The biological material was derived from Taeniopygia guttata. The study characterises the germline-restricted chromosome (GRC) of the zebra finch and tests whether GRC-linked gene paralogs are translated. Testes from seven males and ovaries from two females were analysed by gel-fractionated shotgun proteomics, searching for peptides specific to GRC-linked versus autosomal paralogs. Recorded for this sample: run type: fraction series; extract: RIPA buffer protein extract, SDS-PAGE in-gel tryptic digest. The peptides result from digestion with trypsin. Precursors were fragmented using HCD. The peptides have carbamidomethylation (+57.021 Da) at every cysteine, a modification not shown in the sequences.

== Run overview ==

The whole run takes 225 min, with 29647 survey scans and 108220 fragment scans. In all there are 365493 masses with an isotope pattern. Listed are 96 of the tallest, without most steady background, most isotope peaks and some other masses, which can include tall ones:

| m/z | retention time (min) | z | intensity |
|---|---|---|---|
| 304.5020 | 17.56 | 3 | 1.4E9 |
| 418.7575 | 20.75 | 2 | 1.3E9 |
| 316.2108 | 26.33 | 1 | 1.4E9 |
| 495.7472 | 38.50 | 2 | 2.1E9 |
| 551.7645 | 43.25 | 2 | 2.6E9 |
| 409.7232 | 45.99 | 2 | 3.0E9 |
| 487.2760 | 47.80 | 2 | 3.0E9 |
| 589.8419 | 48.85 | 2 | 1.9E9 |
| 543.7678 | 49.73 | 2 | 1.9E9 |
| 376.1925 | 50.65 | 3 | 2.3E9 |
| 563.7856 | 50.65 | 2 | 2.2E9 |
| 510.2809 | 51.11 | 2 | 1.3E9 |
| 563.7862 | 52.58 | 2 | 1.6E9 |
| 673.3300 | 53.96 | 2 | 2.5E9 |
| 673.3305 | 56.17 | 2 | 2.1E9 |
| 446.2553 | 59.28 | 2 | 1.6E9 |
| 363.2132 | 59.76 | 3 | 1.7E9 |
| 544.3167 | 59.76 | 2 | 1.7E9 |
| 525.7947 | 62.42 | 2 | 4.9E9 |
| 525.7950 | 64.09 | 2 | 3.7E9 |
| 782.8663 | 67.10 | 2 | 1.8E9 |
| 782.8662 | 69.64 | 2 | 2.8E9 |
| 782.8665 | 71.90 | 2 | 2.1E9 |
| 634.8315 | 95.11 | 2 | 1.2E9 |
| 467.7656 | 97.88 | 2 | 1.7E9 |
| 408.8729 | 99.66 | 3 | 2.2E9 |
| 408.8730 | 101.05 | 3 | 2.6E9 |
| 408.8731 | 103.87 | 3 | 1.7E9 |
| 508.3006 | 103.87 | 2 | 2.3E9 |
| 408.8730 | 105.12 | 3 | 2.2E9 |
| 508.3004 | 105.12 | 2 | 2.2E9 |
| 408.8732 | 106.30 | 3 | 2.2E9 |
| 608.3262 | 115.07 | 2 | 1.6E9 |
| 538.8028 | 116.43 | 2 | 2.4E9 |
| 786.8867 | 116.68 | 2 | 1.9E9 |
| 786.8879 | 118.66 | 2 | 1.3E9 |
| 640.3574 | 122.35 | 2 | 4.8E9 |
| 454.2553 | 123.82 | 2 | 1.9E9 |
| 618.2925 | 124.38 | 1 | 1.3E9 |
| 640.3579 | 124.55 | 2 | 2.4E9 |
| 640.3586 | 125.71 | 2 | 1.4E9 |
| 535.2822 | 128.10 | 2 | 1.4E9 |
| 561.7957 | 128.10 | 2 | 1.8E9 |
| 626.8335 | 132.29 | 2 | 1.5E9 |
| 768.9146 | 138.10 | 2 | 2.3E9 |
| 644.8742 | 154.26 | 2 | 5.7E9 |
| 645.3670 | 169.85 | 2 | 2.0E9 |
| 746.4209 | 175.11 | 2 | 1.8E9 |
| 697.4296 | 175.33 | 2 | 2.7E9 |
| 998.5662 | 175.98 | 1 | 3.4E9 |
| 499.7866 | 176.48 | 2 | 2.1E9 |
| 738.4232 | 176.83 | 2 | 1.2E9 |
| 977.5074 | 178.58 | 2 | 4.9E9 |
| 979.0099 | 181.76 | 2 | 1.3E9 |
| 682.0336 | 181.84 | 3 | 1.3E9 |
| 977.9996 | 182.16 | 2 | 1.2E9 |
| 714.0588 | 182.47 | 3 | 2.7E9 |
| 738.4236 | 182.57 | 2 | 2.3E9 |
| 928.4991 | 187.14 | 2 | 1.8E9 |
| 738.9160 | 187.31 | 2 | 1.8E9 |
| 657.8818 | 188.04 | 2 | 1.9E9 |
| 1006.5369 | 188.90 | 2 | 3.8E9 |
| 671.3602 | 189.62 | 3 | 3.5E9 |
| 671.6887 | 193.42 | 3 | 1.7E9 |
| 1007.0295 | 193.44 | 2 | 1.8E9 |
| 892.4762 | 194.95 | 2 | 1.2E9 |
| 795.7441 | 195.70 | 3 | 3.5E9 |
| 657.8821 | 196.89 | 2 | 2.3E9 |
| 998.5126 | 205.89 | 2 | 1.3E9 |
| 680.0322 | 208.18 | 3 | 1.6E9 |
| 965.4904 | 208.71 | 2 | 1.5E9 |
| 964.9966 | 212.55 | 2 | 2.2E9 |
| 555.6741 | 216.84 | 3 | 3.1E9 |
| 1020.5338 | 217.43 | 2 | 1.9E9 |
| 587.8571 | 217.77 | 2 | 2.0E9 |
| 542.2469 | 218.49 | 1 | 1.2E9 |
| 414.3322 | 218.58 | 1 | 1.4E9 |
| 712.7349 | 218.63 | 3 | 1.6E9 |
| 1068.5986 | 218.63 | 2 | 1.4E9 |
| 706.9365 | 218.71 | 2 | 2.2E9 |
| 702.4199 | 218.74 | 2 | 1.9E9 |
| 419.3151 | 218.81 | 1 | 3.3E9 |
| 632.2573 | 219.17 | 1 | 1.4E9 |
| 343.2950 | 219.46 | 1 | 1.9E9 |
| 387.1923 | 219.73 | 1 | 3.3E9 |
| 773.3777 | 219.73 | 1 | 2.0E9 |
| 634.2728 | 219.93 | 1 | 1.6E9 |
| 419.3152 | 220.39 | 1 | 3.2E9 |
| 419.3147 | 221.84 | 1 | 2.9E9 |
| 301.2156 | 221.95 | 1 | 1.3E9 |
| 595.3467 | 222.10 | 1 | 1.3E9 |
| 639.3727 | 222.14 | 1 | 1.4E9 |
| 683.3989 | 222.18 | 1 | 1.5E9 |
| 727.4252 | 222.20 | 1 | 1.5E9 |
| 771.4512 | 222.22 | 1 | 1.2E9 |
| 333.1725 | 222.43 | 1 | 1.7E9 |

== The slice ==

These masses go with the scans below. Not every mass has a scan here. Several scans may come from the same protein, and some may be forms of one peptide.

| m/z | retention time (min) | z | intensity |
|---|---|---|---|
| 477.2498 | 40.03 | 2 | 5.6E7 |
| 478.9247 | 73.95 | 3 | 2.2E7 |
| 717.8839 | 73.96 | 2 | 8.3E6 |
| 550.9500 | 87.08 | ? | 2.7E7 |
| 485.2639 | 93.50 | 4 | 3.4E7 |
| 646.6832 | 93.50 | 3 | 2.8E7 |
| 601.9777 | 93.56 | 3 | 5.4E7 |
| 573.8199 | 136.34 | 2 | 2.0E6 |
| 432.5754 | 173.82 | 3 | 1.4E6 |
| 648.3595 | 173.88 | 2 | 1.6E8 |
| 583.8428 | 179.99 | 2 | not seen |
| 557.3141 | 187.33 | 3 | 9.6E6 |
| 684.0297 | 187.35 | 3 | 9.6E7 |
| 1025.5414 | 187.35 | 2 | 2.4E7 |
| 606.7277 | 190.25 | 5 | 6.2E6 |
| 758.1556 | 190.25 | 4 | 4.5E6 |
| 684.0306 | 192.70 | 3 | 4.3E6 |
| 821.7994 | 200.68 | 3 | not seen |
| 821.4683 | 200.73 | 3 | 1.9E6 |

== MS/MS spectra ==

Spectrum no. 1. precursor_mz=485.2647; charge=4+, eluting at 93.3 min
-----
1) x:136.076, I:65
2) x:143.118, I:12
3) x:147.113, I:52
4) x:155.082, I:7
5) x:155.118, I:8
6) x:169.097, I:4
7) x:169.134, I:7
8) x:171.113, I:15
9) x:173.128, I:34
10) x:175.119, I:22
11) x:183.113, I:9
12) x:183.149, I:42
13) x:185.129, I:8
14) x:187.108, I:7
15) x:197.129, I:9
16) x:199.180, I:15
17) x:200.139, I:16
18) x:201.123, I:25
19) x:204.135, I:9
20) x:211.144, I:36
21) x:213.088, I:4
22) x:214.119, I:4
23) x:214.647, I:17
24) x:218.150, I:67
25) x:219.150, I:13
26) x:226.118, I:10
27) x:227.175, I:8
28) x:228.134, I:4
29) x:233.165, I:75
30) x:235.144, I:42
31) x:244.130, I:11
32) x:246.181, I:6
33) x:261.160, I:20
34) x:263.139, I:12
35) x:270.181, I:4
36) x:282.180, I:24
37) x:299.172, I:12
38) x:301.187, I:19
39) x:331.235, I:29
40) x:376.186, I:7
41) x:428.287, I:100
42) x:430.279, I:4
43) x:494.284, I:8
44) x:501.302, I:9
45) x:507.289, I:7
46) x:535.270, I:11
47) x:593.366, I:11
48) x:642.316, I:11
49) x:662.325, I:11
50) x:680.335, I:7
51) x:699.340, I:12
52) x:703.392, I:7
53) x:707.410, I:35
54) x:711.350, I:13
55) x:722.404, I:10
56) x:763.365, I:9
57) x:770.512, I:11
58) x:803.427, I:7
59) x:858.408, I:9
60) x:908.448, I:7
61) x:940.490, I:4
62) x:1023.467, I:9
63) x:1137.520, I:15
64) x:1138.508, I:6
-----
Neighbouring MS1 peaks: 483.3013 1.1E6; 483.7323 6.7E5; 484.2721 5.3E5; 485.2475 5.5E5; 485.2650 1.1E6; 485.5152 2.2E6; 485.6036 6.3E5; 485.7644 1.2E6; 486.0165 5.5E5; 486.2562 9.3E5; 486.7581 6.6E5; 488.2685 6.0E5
Best candidate: FIDKEGIHEVDNIPLAK (0.99)
Assigned peaks:
428.287,y4
233.165,a2
218.150,y2
147.113,y1
331.235,y3
201.123,y2-17
282.180,PLA internal
261.160,b2
214.647,y4^2+
200.139,y2-18
699.340,b12^2+
642.316,b11^2+
535.270,b9^2+
244.130,b4-17^2+
376.186,b3
803.427,b7
940.490,b8

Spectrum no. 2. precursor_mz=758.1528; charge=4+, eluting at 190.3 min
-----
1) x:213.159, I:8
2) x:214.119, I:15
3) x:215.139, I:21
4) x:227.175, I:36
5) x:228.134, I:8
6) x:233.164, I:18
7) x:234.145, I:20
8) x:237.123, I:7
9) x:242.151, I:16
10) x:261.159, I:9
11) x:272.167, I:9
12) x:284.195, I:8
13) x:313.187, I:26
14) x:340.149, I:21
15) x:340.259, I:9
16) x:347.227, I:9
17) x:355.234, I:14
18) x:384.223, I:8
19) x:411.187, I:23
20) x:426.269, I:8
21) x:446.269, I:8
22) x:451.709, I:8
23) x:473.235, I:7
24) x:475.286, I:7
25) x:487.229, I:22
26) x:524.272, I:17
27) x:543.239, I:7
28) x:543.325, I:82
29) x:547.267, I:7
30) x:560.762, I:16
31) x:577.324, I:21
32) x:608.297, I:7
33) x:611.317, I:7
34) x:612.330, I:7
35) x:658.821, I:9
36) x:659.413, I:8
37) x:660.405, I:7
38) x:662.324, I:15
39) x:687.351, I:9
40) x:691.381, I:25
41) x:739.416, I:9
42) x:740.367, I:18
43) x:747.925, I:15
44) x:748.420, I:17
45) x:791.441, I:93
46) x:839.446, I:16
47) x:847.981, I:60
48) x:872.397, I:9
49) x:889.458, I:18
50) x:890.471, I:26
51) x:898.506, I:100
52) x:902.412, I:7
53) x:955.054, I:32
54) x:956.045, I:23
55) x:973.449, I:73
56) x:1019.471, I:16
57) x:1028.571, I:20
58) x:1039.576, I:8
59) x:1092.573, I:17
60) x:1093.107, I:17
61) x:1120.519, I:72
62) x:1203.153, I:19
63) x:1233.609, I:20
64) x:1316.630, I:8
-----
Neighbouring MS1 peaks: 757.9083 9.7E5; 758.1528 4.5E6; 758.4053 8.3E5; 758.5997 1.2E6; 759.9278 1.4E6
Best candidate: TPFAAHGYGAFLTLSILDRYYKPGITR with an M+1 precursor (0.90)
Assigned peaks:
898.506,y15^2+
791.441,y13^2+
543.325,y5
973.449,b10
1120.519,b11
847.981,y14^2+
227.175,IL internal
955.054,y16^2+
691.381,y11^2+
487.229,b10^2+
577.324,y9^2+
215.139,LT internal
1233.609,b12
1028.571,y17^2+
233.164,FL-28 internal
560.762,b11^2+
747.925,y12^2+
739.416,y12-17^2+
658.821,b13-18^2+
272.167,y5^2+
261.159,FL internal
446.269,y4
1316.630,b13-18
451.709,b9^2+
902.412,b9
608.297,b12-18^2+

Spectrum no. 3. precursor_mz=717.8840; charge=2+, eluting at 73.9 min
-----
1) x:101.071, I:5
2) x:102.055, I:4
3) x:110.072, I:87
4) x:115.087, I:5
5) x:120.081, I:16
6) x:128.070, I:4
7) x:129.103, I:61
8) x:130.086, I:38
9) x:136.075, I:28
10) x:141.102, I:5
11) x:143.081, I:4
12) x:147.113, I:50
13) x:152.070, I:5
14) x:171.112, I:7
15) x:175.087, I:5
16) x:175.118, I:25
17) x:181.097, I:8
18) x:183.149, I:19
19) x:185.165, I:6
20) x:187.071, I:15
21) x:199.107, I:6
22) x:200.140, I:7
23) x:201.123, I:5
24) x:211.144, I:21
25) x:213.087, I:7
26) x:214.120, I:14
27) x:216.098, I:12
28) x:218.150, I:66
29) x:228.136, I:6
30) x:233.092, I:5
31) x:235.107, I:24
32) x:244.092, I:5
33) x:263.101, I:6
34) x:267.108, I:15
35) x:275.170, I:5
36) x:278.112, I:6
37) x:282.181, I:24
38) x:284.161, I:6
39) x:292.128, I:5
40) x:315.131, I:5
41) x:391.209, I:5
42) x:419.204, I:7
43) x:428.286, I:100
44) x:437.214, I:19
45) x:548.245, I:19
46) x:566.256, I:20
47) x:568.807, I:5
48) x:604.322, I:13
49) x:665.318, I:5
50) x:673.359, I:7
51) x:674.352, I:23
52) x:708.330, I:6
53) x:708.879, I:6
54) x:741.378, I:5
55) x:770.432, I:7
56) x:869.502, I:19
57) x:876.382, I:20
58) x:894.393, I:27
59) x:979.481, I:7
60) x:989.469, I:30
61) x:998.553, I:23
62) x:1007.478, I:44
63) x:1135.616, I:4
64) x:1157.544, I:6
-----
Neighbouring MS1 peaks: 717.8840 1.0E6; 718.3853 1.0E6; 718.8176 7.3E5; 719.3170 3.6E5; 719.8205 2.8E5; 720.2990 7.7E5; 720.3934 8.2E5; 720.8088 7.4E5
Against scan 1, this peptide measures about 503.28 Da lighter. Shared peaks include scan 1's y1, y2 and y4. Shifted by that mass: scan 1's b8 to 437.214 (b4 here).
Best candidate: EGIHEVDNIPLAK (0.99)
Assigned peaks:
428.286,y4
110.072,H immonium
218.150,y2
129.103,y1-18
147.113,y1
1007.478,b9
130.086,y1-17
989.469,b9-18
894.393,b8
282.181,PLA internal
998.553,y9
211.144,IP internal
566.256,b5
876.382,b8-18
183.149,IP-28 internal
869.502,y8
437.214,b4
548.245,b5-18
267.108,HE internal
187.071,b2
171.112,GI internal
200.140,y2-18
419.204,b4-18
979.481,a9
770.432,y7
708.879,precursor-18^2+
228.136,NI internal
665.318,b6
201.123,y2-17
1135.616,y10
102.055,a1

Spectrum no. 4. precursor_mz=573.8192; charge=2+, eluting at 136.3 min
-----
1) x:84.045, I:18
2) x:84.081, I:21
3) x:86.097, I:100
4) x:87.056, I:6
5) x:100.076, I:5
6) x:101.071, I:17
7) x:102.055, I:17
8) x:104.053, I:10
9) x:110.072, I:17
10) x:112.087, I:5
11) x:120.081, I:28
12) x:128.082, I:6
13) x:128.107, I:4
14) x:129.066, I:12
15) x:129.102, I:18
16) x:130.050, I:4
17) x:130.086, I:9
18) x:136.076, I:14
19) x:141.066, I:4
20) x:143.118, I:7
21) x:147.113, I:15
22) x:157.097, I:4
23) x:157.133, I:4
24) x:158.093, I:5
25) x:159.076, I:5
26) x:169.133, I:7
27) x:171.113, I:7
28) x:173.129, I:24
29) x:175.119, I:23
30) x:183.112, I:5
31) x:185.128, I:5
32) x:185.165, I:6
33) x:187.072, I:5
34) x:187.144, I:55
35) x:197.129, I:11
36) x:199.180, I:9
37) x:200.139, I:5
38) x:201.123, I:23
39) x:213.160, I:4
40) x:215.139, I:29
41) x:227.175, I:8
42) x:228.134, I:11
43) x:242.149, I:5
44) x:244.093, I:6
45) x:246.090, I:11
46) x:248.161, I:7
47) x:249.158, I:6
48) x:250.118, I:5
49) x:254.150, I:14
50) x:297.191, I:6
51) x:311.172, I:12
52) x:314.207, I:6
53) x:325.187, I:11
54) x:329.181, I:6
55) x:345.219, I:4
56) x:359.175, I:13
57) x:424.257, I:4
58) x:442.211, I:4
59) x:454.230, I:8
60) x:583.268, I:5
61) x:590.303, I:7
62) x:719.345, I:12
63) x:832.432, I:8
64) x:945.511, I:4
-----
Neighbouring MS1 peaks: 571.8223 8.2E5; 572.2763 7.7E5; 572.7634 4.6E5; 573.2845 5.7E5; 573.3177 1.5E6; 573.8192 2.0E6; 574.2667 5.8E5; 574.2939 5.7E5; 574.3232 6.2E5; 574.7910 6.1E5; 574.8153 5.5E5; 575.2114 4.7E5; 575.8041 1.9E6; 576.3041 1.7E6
Best candidate: SLLLEGNPFR with an M+1 precursor (0.99)
Assigned peaks:
86.097,L/I immonium
120.081,F immonium
173.129,a2
201.123,b2
175.119,y1
84.045,E-18 immonium
102.055,E immonium
719.345,y6
832.432,y7
590.303,y5
314.207,b3
87.056,N immonium
158.093,y1-17
183.112,b2-18
112.087,R-17 immonium
945.511,y8

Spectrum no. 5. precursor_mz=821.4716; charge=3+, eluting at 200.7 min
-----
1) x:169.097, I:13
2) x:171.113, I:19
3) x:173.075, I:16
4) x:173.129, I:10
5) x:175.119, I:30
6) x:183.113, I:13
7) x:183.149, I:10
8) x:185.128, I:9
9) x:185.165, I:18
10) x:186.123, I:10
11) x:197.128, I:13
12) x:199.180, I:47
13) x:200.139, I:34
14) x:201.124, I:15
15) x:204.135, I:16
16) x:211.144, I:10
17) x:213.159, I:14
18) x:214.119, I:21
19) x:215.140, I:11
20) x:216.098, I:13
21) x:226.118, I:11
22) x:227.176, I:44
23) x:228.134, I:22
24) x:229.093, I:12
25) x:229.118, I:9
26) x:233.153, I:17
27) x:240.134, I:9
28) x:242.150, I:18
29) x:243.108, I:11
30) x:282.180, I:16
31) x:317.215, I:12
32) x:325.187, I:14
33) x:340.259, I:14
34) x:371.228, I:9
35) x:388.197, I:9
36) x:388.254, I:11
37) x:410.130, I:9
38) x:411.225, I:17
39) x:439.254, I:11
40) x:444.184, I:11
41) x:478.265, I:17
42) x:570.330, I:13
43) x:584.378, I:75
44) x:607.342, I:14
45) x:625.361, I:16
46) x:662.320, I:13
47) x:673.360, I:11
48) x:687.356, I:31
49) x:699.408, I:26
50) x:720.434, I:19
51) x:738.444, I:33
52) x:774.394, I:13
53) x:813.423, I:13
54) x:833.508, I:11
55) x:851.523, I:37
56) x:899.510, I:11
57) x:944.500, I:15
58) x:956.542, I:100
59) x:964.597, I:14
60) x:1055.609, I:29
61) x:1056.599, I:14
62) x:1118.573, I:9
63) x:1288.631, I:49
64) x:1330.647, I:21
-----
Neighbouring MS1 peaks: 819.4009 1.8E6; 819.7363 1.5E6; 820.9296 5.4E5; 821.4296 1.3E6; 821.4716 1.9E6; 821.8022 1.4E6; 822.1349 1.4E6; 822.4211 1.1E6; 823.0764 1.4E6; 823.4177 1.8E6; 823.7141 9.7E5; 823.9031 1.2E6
Best candidate: LPALETILLSNNQVGSIDPVQLK (0.99)
Assigned peaks:
956.542,y9
584.378,y5
851.523,b8
738.444,b7
1055.609,y10
699.408,y6
720.434,b7-18
411.225,PALE internal
282.180,b3
625.361,b6
607.342,b6-18
964.597,b9
340.259,ILL internal
325.187,PVQ internal
833.508,b8-18
388.254,y3
899.510,y8
444.184,SNNQ internal
183.149,a2
211.144,b2
371.228,y3-17

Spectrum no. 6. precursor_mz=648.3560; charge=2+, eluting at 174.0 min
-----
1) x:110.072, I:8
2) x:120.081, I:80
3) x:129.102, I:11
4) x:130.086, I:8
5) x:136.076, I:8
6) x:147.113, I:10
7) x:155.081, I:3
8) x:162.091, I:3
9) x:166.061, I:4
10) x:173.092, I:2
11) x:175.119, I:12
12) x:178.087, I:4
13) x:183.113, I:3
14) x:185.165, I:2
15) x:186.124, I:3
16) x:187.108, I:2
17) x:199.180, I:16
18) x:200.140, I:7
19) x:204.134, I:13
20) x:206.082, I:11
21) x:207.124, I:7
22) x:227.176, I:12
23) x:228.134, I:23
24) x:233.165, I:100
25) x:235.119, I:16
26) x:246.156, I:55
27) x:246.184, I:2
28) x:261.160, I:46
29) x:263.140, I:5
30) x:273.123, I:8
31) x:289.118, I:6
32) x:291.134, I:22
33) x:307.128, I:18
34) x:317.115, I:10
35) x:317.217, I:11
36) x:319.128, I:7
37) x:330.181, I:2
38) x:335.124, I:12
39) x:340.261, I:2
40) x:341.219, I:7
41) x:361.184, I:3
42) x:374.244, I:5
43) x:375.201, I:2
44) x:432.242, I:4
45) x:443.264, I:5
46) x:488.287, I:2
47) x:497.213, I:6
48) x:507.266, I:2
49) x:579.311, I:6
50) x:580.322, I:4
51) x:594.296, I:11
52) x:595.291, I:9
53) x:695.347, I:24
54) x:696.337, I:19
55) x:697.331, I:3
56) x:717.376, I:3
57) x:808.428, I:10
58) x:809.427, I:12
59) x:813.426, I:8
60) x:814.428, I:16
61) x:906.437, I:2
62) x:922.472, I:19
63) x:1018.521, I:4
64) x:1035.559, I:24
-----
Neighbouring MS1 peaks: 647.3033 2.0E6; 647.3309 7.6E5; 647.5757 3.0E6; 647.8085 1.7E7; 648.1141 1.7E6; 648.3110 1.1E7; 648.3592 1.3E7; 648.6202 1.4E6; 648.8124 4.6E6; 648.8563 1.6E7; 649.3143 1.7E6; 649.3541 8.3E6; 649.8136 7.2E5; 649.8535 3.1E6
Best candidate: FILNLTSFNAR (0.99)
Assigned peaks:
233.165,a2
120.081,F immonium
246.156,y2
261.160,b2
695.347,y6
1035.559,y9
228.134,LN internal
922.472,y8
199.180,IL-28 internal
175.119,y1
227.176,IL internal
594.296,y5
808.428,y7
200.140,LN-28 internal
341.219,ILN internal
374.244,b3
507.266,y4
488.287,b4

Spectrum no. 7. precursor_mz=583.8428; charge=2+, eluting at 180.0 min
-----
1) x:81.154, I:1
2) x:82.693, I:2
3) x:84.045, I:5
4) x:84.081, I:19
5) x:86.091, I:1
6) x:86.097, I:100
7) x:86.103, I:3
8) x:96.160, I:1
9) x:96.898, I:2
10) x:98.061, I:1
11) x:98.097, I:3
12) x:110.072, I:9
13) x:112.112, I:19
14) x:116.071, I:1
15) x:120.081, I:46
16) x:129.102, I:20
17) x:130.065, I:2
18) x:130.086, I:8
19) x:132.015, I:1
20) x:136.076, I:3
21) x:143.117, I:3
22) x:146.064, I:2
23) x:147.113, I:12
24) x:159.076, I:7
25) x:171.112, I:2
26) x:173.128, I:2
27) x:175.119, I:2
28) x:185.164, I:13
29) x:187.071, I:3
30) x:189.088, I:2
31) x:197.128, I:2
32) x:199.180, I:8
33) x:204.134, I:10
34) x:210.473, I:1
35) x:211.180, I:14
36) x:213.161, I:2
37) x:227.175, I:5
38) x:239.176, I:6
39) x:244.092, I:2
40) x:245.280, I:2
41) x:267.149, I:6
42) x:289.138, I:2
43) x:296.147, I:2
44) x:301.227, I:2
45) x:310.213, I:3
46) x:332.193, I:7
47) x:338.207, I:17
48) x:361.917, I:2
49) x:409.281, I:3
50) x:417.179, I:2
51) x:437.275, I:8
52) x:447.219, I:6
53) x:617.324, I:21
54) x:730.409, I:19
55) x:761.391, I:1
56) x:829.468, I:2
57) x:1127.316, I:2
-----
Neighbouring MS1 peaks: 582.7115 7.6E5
Best candidate: [-17.0265]-QILVLGLDGAGK (0.99)
Assigned peaks:
86.097,L/I immonium
617.324,y7
129.102,y1-18
84.081,K-17 immonium
730.409,y8
338.207,b3
185.164,LV-28 internal
147.113,y1
204.134,y2
199.180,IL-28 internal
130.086,y1-17
437.275,b4
332.193,y4
447.219,y5
227.175,IL internal
84.045,a1
143.117,LG-28 internal
310.213,a3
409.281,a4
171.112,LG internal
213.161,LV internal
829.468,y9
197.128,a2
244.092,DGA internal

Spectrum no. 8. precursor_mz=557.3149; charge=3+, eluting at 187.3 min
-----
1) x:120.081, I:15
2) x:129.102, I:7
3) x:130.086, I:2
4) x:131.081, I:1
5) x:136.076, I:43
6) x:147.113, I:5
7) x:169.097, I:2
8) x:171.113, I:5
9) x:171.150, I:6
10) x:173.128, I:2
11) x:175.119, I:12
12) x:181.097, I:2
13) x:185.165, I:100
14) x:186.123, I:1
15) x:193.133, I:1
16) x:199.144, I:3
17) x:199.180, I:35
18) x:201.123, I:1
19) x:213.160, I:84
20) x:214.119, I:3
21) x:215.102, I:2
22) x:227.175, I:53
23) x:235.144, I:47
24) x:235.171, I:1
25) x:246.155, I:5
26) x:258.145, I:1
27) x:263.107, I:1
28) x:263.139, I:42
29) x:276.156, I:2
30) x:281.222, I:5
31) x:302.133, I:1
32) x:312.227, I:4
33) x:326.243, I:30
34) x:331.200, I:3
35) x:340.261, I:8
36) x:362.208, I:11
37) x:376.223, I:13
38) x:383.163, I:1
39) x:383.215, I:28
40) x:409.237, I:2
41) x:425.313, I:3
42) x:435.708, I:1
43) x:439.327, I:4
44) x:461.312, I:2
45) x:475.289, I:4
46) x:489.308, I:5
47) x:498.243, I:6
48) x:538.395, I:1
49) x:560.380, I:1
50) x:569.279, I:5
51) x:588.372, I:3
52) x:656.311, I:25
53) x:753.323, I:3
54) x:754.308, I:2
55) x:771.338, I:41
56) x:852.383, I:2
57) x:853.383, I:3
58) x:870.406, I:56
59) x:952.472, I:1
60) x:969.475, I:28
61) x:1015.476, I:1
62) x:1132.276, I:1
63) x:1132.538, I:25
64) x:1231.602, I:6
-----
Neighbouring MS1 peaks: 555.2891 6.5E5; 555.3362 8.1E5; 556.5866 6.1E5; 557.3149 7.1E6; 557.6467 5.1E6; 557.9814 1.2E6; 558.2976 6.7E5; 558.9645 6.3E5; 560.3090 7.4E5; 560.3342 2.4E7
Best candidate: VLLLVYVVDSADHAR (0.99)
Assigned peaks:
185.165,a2
213.160,b2
870.406,y8
227.175,LL internal
235.144,VY-28 internal
136.076,Y immonium
263.139,VY internal
771.338,y7
199.180,LL-28 internal
326.243,b3
383.215,y3
969.475,y9
656.311,y6
1132.538,y10
376.223,LVY internal
175.119,y1
362.208,VYV internal
340.261,LLL internal
171.150,VV-28 internal
1231.602,y11
498.243,y4
246.155,y2
569.279,y5
489.308,LLVY internal
475.289,LVYV internal
439.327,b4
853.383,y8-17
753.323,y7-18
199.144,VV internal
754.308,y7-17
215.102,VD internal
302.133,VDS internal
435.708,y8^2+
538.395,b5

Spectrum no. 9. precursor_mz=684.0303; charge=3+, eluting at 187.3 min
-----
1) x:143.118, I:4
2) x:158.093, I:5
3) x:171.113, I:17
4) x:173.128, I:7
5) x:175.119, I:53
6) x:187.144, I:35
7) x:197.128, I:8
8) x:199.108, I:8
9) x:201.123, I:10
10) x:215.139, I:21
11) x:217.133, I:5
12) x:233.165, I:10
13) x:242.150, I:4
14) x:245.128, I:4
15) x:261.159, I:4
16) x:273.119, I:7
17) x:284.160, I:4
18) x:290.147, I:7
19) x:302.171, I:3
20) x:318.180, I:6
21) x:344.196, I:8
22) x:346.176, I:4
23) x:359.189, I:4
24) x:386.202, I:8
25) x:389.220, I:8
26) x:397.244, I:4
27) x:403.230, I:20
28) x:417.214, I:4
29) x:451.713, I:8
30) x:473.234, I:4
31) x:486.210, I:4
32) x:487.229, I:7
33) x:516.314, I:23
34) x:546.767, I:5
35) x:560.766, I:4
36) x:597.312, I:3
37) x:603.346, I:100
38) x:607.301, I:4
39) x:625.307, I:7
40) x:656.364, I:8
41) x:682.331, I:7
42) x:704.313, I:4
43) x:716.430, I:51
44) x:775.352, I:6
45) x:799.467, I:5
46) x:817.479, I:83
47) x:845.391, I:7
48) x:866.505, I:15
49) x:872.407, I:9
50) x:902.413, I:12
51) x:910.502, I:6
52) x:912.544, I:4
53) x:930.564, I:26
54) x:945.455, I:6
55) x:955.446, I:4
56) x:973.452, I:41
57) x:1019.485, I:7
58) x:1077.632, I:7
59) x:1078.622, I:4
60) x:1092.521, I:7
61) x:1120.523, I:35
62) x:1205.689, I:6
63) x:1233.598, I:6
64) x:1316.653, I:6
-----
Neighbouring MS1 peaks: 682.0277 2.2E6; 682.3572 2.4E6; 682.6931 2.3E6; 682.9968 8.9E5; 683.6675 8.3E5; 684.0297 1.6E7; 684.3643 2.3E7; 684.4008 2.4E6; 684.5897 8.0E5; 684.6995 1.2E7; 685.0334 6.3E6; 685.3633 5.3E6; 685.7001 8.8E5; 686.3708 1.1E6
Best candidate: TPFAAHGYGAFLTLSILDR (0.99)
Assigned peaks:
603.346,y5
817.479,y7
175.119,y1
716.430,y6
973.452,b10
187.144,LT-28 internal
1120.523,b11
930.564,y8
516.314,y4
215.139,LT internal
403.230,y3
171.113,a2
902.413,b9
201.123,LS internal
233.165,FL-28 internal
451.713,b9^2+
389.220,a4
199.108,b2
386.202,y3-17
197.128,LT-18 internal
273.119,y2-17
290.147,y2
1092.521,a11
173.128,LS-28 internal
845.391,b8
1077.632,y9
625.307,b6
487.229,b10^2+
682.331,b7
1233.598,b12
318.180,a3
945.455,a10
1316.653,b13-18
1205.689,y11
158.093,y1-17
799.467,y7-18
217.133,PF-28 internal
346.176,b3
955.446,b10-18
284.160,TLS-18 internal
607.301,b6-18
245.128,PF internal
912.544,y8-18
417.214,b4
261.159,FL internal
560.766,b11^2+
597.312,a6
302.171,TLS internal

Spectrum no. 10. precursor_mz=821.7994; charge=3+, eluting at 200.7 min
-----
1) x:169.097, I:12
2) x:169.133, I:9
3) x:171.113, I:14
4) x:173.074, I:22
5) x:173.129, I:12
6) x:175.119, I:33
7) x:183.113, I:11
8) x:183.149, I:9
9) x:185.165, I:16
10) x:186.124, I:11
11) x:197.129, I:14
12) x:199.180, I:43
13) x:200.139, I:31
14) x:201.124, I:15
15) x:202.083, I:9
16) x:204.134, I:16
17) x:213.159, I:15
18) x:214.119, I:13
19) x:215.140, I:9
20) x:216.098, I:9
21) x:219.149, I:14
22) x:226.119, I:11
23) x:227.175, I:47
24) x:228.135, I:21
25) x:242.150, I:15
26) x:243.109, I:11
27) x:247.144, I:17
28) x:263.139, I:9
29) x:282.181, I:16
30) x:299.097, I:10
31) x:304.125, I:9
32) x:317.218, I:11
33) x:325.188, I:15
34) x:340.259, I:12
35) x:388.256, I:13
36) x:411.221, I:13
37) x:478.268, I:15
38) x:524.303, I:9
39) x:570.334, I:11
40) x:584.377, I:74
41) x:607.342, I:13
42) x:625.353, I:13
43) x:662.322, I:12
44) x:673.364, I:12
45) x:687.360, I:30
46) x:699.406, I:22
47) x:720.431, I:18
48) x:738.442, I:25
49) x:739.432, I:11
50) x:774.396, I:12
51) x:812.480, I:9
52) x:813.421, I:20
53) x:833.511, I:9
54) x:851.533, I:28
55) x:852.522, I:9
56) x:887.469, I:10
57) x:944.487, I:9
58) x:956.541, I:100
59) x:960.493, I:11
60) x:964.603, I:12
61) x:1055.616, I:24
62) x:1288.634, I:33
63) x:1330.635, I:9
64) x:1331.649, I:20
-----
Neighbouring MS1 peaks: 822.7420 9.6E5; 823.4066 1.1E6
Best candidate: LPALETILLSNNQVGSIDPVQLK with an M+1 precursor (0.75) / LPALETILLSNN[+0.9840]QVGSIDPVQLK (0.10) / LPALETILLSN[+0.9840]NQVGSIDPVQLK (0.10)
The extra dalton could be deamidation or an isotope peak.
Assigned peaks (best match):
956.541,y9
584.377,y5
851.533,b8
738.442,b7
1055.616,y10
699.406,y6
720.431,b7-18
282.181,b3
325.188,PVQ internal
411.221,PALE internal
607.342,b6-18
388.256,y3
625.353,b6
964.603,b9
340.259,ILL internal
833.511,b8-18
183.149,a2
524.303,b5
812.480,y7

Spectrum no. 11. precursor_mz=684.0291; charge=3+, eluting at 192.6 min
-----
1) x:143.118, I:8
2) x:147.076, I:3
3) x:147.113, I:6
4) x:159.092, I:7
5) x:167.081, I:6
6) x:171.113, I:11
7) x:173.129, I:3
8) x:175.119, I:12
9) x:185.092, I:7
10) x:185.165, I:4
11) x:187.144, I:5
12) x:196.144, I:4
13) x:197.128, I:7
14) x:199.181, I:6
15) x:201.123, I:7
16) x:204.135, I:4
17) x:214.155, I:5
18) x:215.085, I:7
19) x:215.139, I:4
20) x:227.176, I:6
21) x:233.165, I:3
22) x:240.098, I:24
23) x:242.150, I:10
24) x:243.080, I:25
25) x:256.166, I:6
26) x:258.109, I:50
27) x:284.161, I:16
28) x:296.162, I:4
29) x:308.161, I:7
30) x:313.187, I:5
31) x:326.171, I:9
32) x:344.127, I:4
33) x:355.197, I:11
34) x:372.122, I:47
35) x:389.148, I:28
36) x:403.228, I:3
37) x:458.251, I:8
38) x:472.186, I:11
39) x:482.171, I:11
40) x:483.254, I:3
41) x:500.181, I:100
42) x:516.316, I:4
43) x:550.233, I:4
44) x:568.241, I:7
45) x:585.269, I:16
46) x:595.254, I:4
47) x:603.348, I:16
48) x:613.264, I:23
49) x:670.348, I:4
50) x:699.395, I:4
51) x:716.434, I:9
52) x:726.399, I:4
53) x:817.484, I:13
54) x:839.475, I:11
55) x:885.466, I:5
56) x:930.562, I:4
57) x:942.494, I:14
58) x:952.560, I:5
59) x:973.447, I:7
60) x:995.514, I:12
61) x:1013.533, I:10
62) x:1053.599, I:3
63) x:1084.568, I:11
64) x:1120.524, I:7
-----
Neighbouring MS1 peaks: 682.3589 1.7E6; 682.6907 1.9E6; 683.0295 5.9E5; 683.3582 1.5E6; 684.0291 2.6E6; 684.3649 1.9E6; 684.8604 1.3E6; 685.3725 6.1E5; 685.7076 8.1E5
Same precursor as scan 9, but 5 min later. The peaks in common include that scan's b11, y1, y3, y4, y5, y6, y7 and y8.
Best candidate: TPFAAHGYGAFLTLSILDR (0.90)
Assigned peaks:
603.348,y5
817.484,y7
175.119,y1
171.113,a2
716.434,y6
973.447,b10
1120.524,b11
930.562,y8
516.316,y4
699.395,y6-17
403.228,y3

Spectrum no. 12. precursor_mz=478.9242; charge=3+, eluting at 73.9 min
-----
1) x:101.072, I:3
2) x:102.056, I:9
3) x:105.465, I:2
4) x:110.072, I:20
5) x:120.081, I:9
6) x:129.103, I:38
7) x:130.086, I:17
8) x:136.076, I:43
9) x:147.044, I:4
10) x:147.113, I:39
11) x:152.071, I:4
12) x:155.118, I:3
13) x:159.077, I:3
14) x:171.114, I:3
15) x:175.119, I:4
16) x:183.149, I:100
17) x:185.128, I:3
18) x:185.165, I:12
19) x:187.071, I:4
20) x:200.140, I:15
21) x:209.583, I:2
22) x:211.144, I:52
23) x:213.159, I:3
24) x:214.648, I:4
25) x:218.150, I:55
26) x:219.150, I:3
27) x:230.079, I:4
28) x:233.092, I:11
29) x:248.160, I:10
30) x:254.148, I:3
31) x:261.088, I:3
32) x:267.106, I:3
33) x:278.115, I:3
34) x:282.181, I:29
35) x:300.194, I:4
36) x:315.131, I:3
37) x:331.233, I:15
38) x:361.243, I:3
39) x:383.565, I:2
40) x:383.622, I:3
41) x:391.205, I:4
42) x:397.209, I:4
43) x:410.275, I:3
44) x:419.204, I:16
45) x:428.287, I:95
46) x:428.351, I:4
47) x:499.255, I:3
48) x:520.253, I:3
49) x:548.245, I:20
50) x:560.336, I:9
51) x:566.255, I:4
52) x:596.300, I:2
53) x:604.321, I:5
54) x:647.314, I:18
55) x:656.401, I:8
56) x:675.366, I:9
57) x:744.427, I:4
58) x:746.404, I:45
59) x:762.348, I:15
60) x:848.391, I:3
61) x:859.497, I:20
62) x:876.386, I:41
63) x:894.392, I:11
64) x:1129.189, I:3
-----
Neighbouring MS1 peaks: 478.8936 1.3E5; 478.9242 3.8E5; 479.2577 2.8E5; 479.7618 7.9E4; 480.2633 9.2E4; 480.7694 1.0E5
Same neutral mass as scan 3, in a different charge state and at about the same time. Shared peaks include that scan's b2, b5, b8, y1, y2 and y4.
Best candidate: EGIHEVDNIPLAK (0.99)
Assigned peaks:
183.149,IP-28 internal
428.287,y4
218.150,y2
211.144,IP internal
876.386,b8-18
147.113,y1
129.103,y1-18
282.181,PLA internal
548.245,b5-18
110.072,H immonium
647.314,b6-18
130.086,y1-17
419.204,b4-18
200.140,y2-18
762.348,b7-18
331.233,y3
894.392,b8
102.056,a1
566.255,b5
214.648,y4^2+
230.079,DN internal
187.071,b2
185.128,LA internal
171.114,GI internal
410.275,y4-18
159.077,a2

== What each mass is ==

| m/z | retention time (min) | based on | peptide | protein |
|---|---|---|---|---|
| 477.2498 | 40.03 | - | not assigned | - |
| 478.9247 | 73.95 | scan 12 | EGIHEVDNIPLAK | PSMB2 |
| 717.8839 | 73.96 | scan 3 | EGIHEVDNIPLAK | PSMB2 |
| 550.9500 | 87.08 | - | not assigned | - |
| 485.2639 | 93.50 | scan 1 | FIDKEGIHEVDNIPLAK | PSMB2 |
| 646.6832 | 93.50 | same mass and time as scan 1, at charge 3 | FIDKEGIHEVDNIPLAK | PSMB2 |
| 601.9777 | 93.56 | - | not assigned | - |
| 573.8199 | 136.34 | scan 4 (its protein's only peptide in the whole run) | SLLLEGNPFR with an M+1 precursor | LRRC40 (rests on one peptide) |
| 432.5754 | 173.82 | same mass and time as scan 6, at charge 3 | FILNLTSFNAR | PSMB2 |
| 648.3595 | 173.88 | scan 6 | FILNLTSFNAR | PSMB2 |
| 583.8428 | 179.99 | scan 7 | [-17.0265]-QILVLGLDGAGK | ARL9 |
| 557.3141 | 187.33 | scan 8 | VLLLVYVVDSADHAR | ARL9 |
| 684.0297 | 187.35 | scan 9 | TPFAAHGYGAFLTLSILDR | PSMB2 |
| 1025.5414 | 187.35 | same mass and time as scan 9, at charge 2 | TPFAAHGYGAFLTLSILDR | PSMB2 |
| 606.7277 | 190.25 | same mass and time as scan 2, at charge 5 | TPFAAHGYGAFLTLSILDRYYKPGITR with an M+1 precursor | PSMB2 |
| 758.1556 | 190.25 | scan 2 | TPFAAHGYGAFLTLSILDRYYKPGITR with an M+1 precursor | PSMB2 |
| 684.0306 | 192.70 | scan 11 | TPFAAHGYGAFLTLSILDR | PSMB2 |
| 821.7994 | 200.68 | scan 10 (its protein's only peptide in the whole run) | LPALETILLSNNQVGSIDPVQLK with an M+1 precursor (uncertain) | LRRC40 (rests on one peptide) |
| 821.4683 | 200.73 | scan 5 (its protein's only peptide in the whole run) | LPALETILLSNNQVGSIDPVQLK | LRRC40 (rests on one peptide) |

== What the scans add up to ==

- Scans 1, 2, 3, 6, 9, 11 and 12: 5 peptides of Proteasome subunit beta (PSMB2, H0YTV4). These scans cover residues 127-153 and 171-198 of its 201 residues.
- Scans 4, 5 and 10: 2 peptides of Leucine-rich repeat-containing protein 40 (LRRC40, H0ZJ82). These scans cover residues 521-543 and 573-582 of its 606 residues.
- Scans 7 and 8: 2 peptides of ARF like GTPase 9 (ARL9, A0A674GN91). These scans cover residues 308-319 and 375-389 of its 475 residues.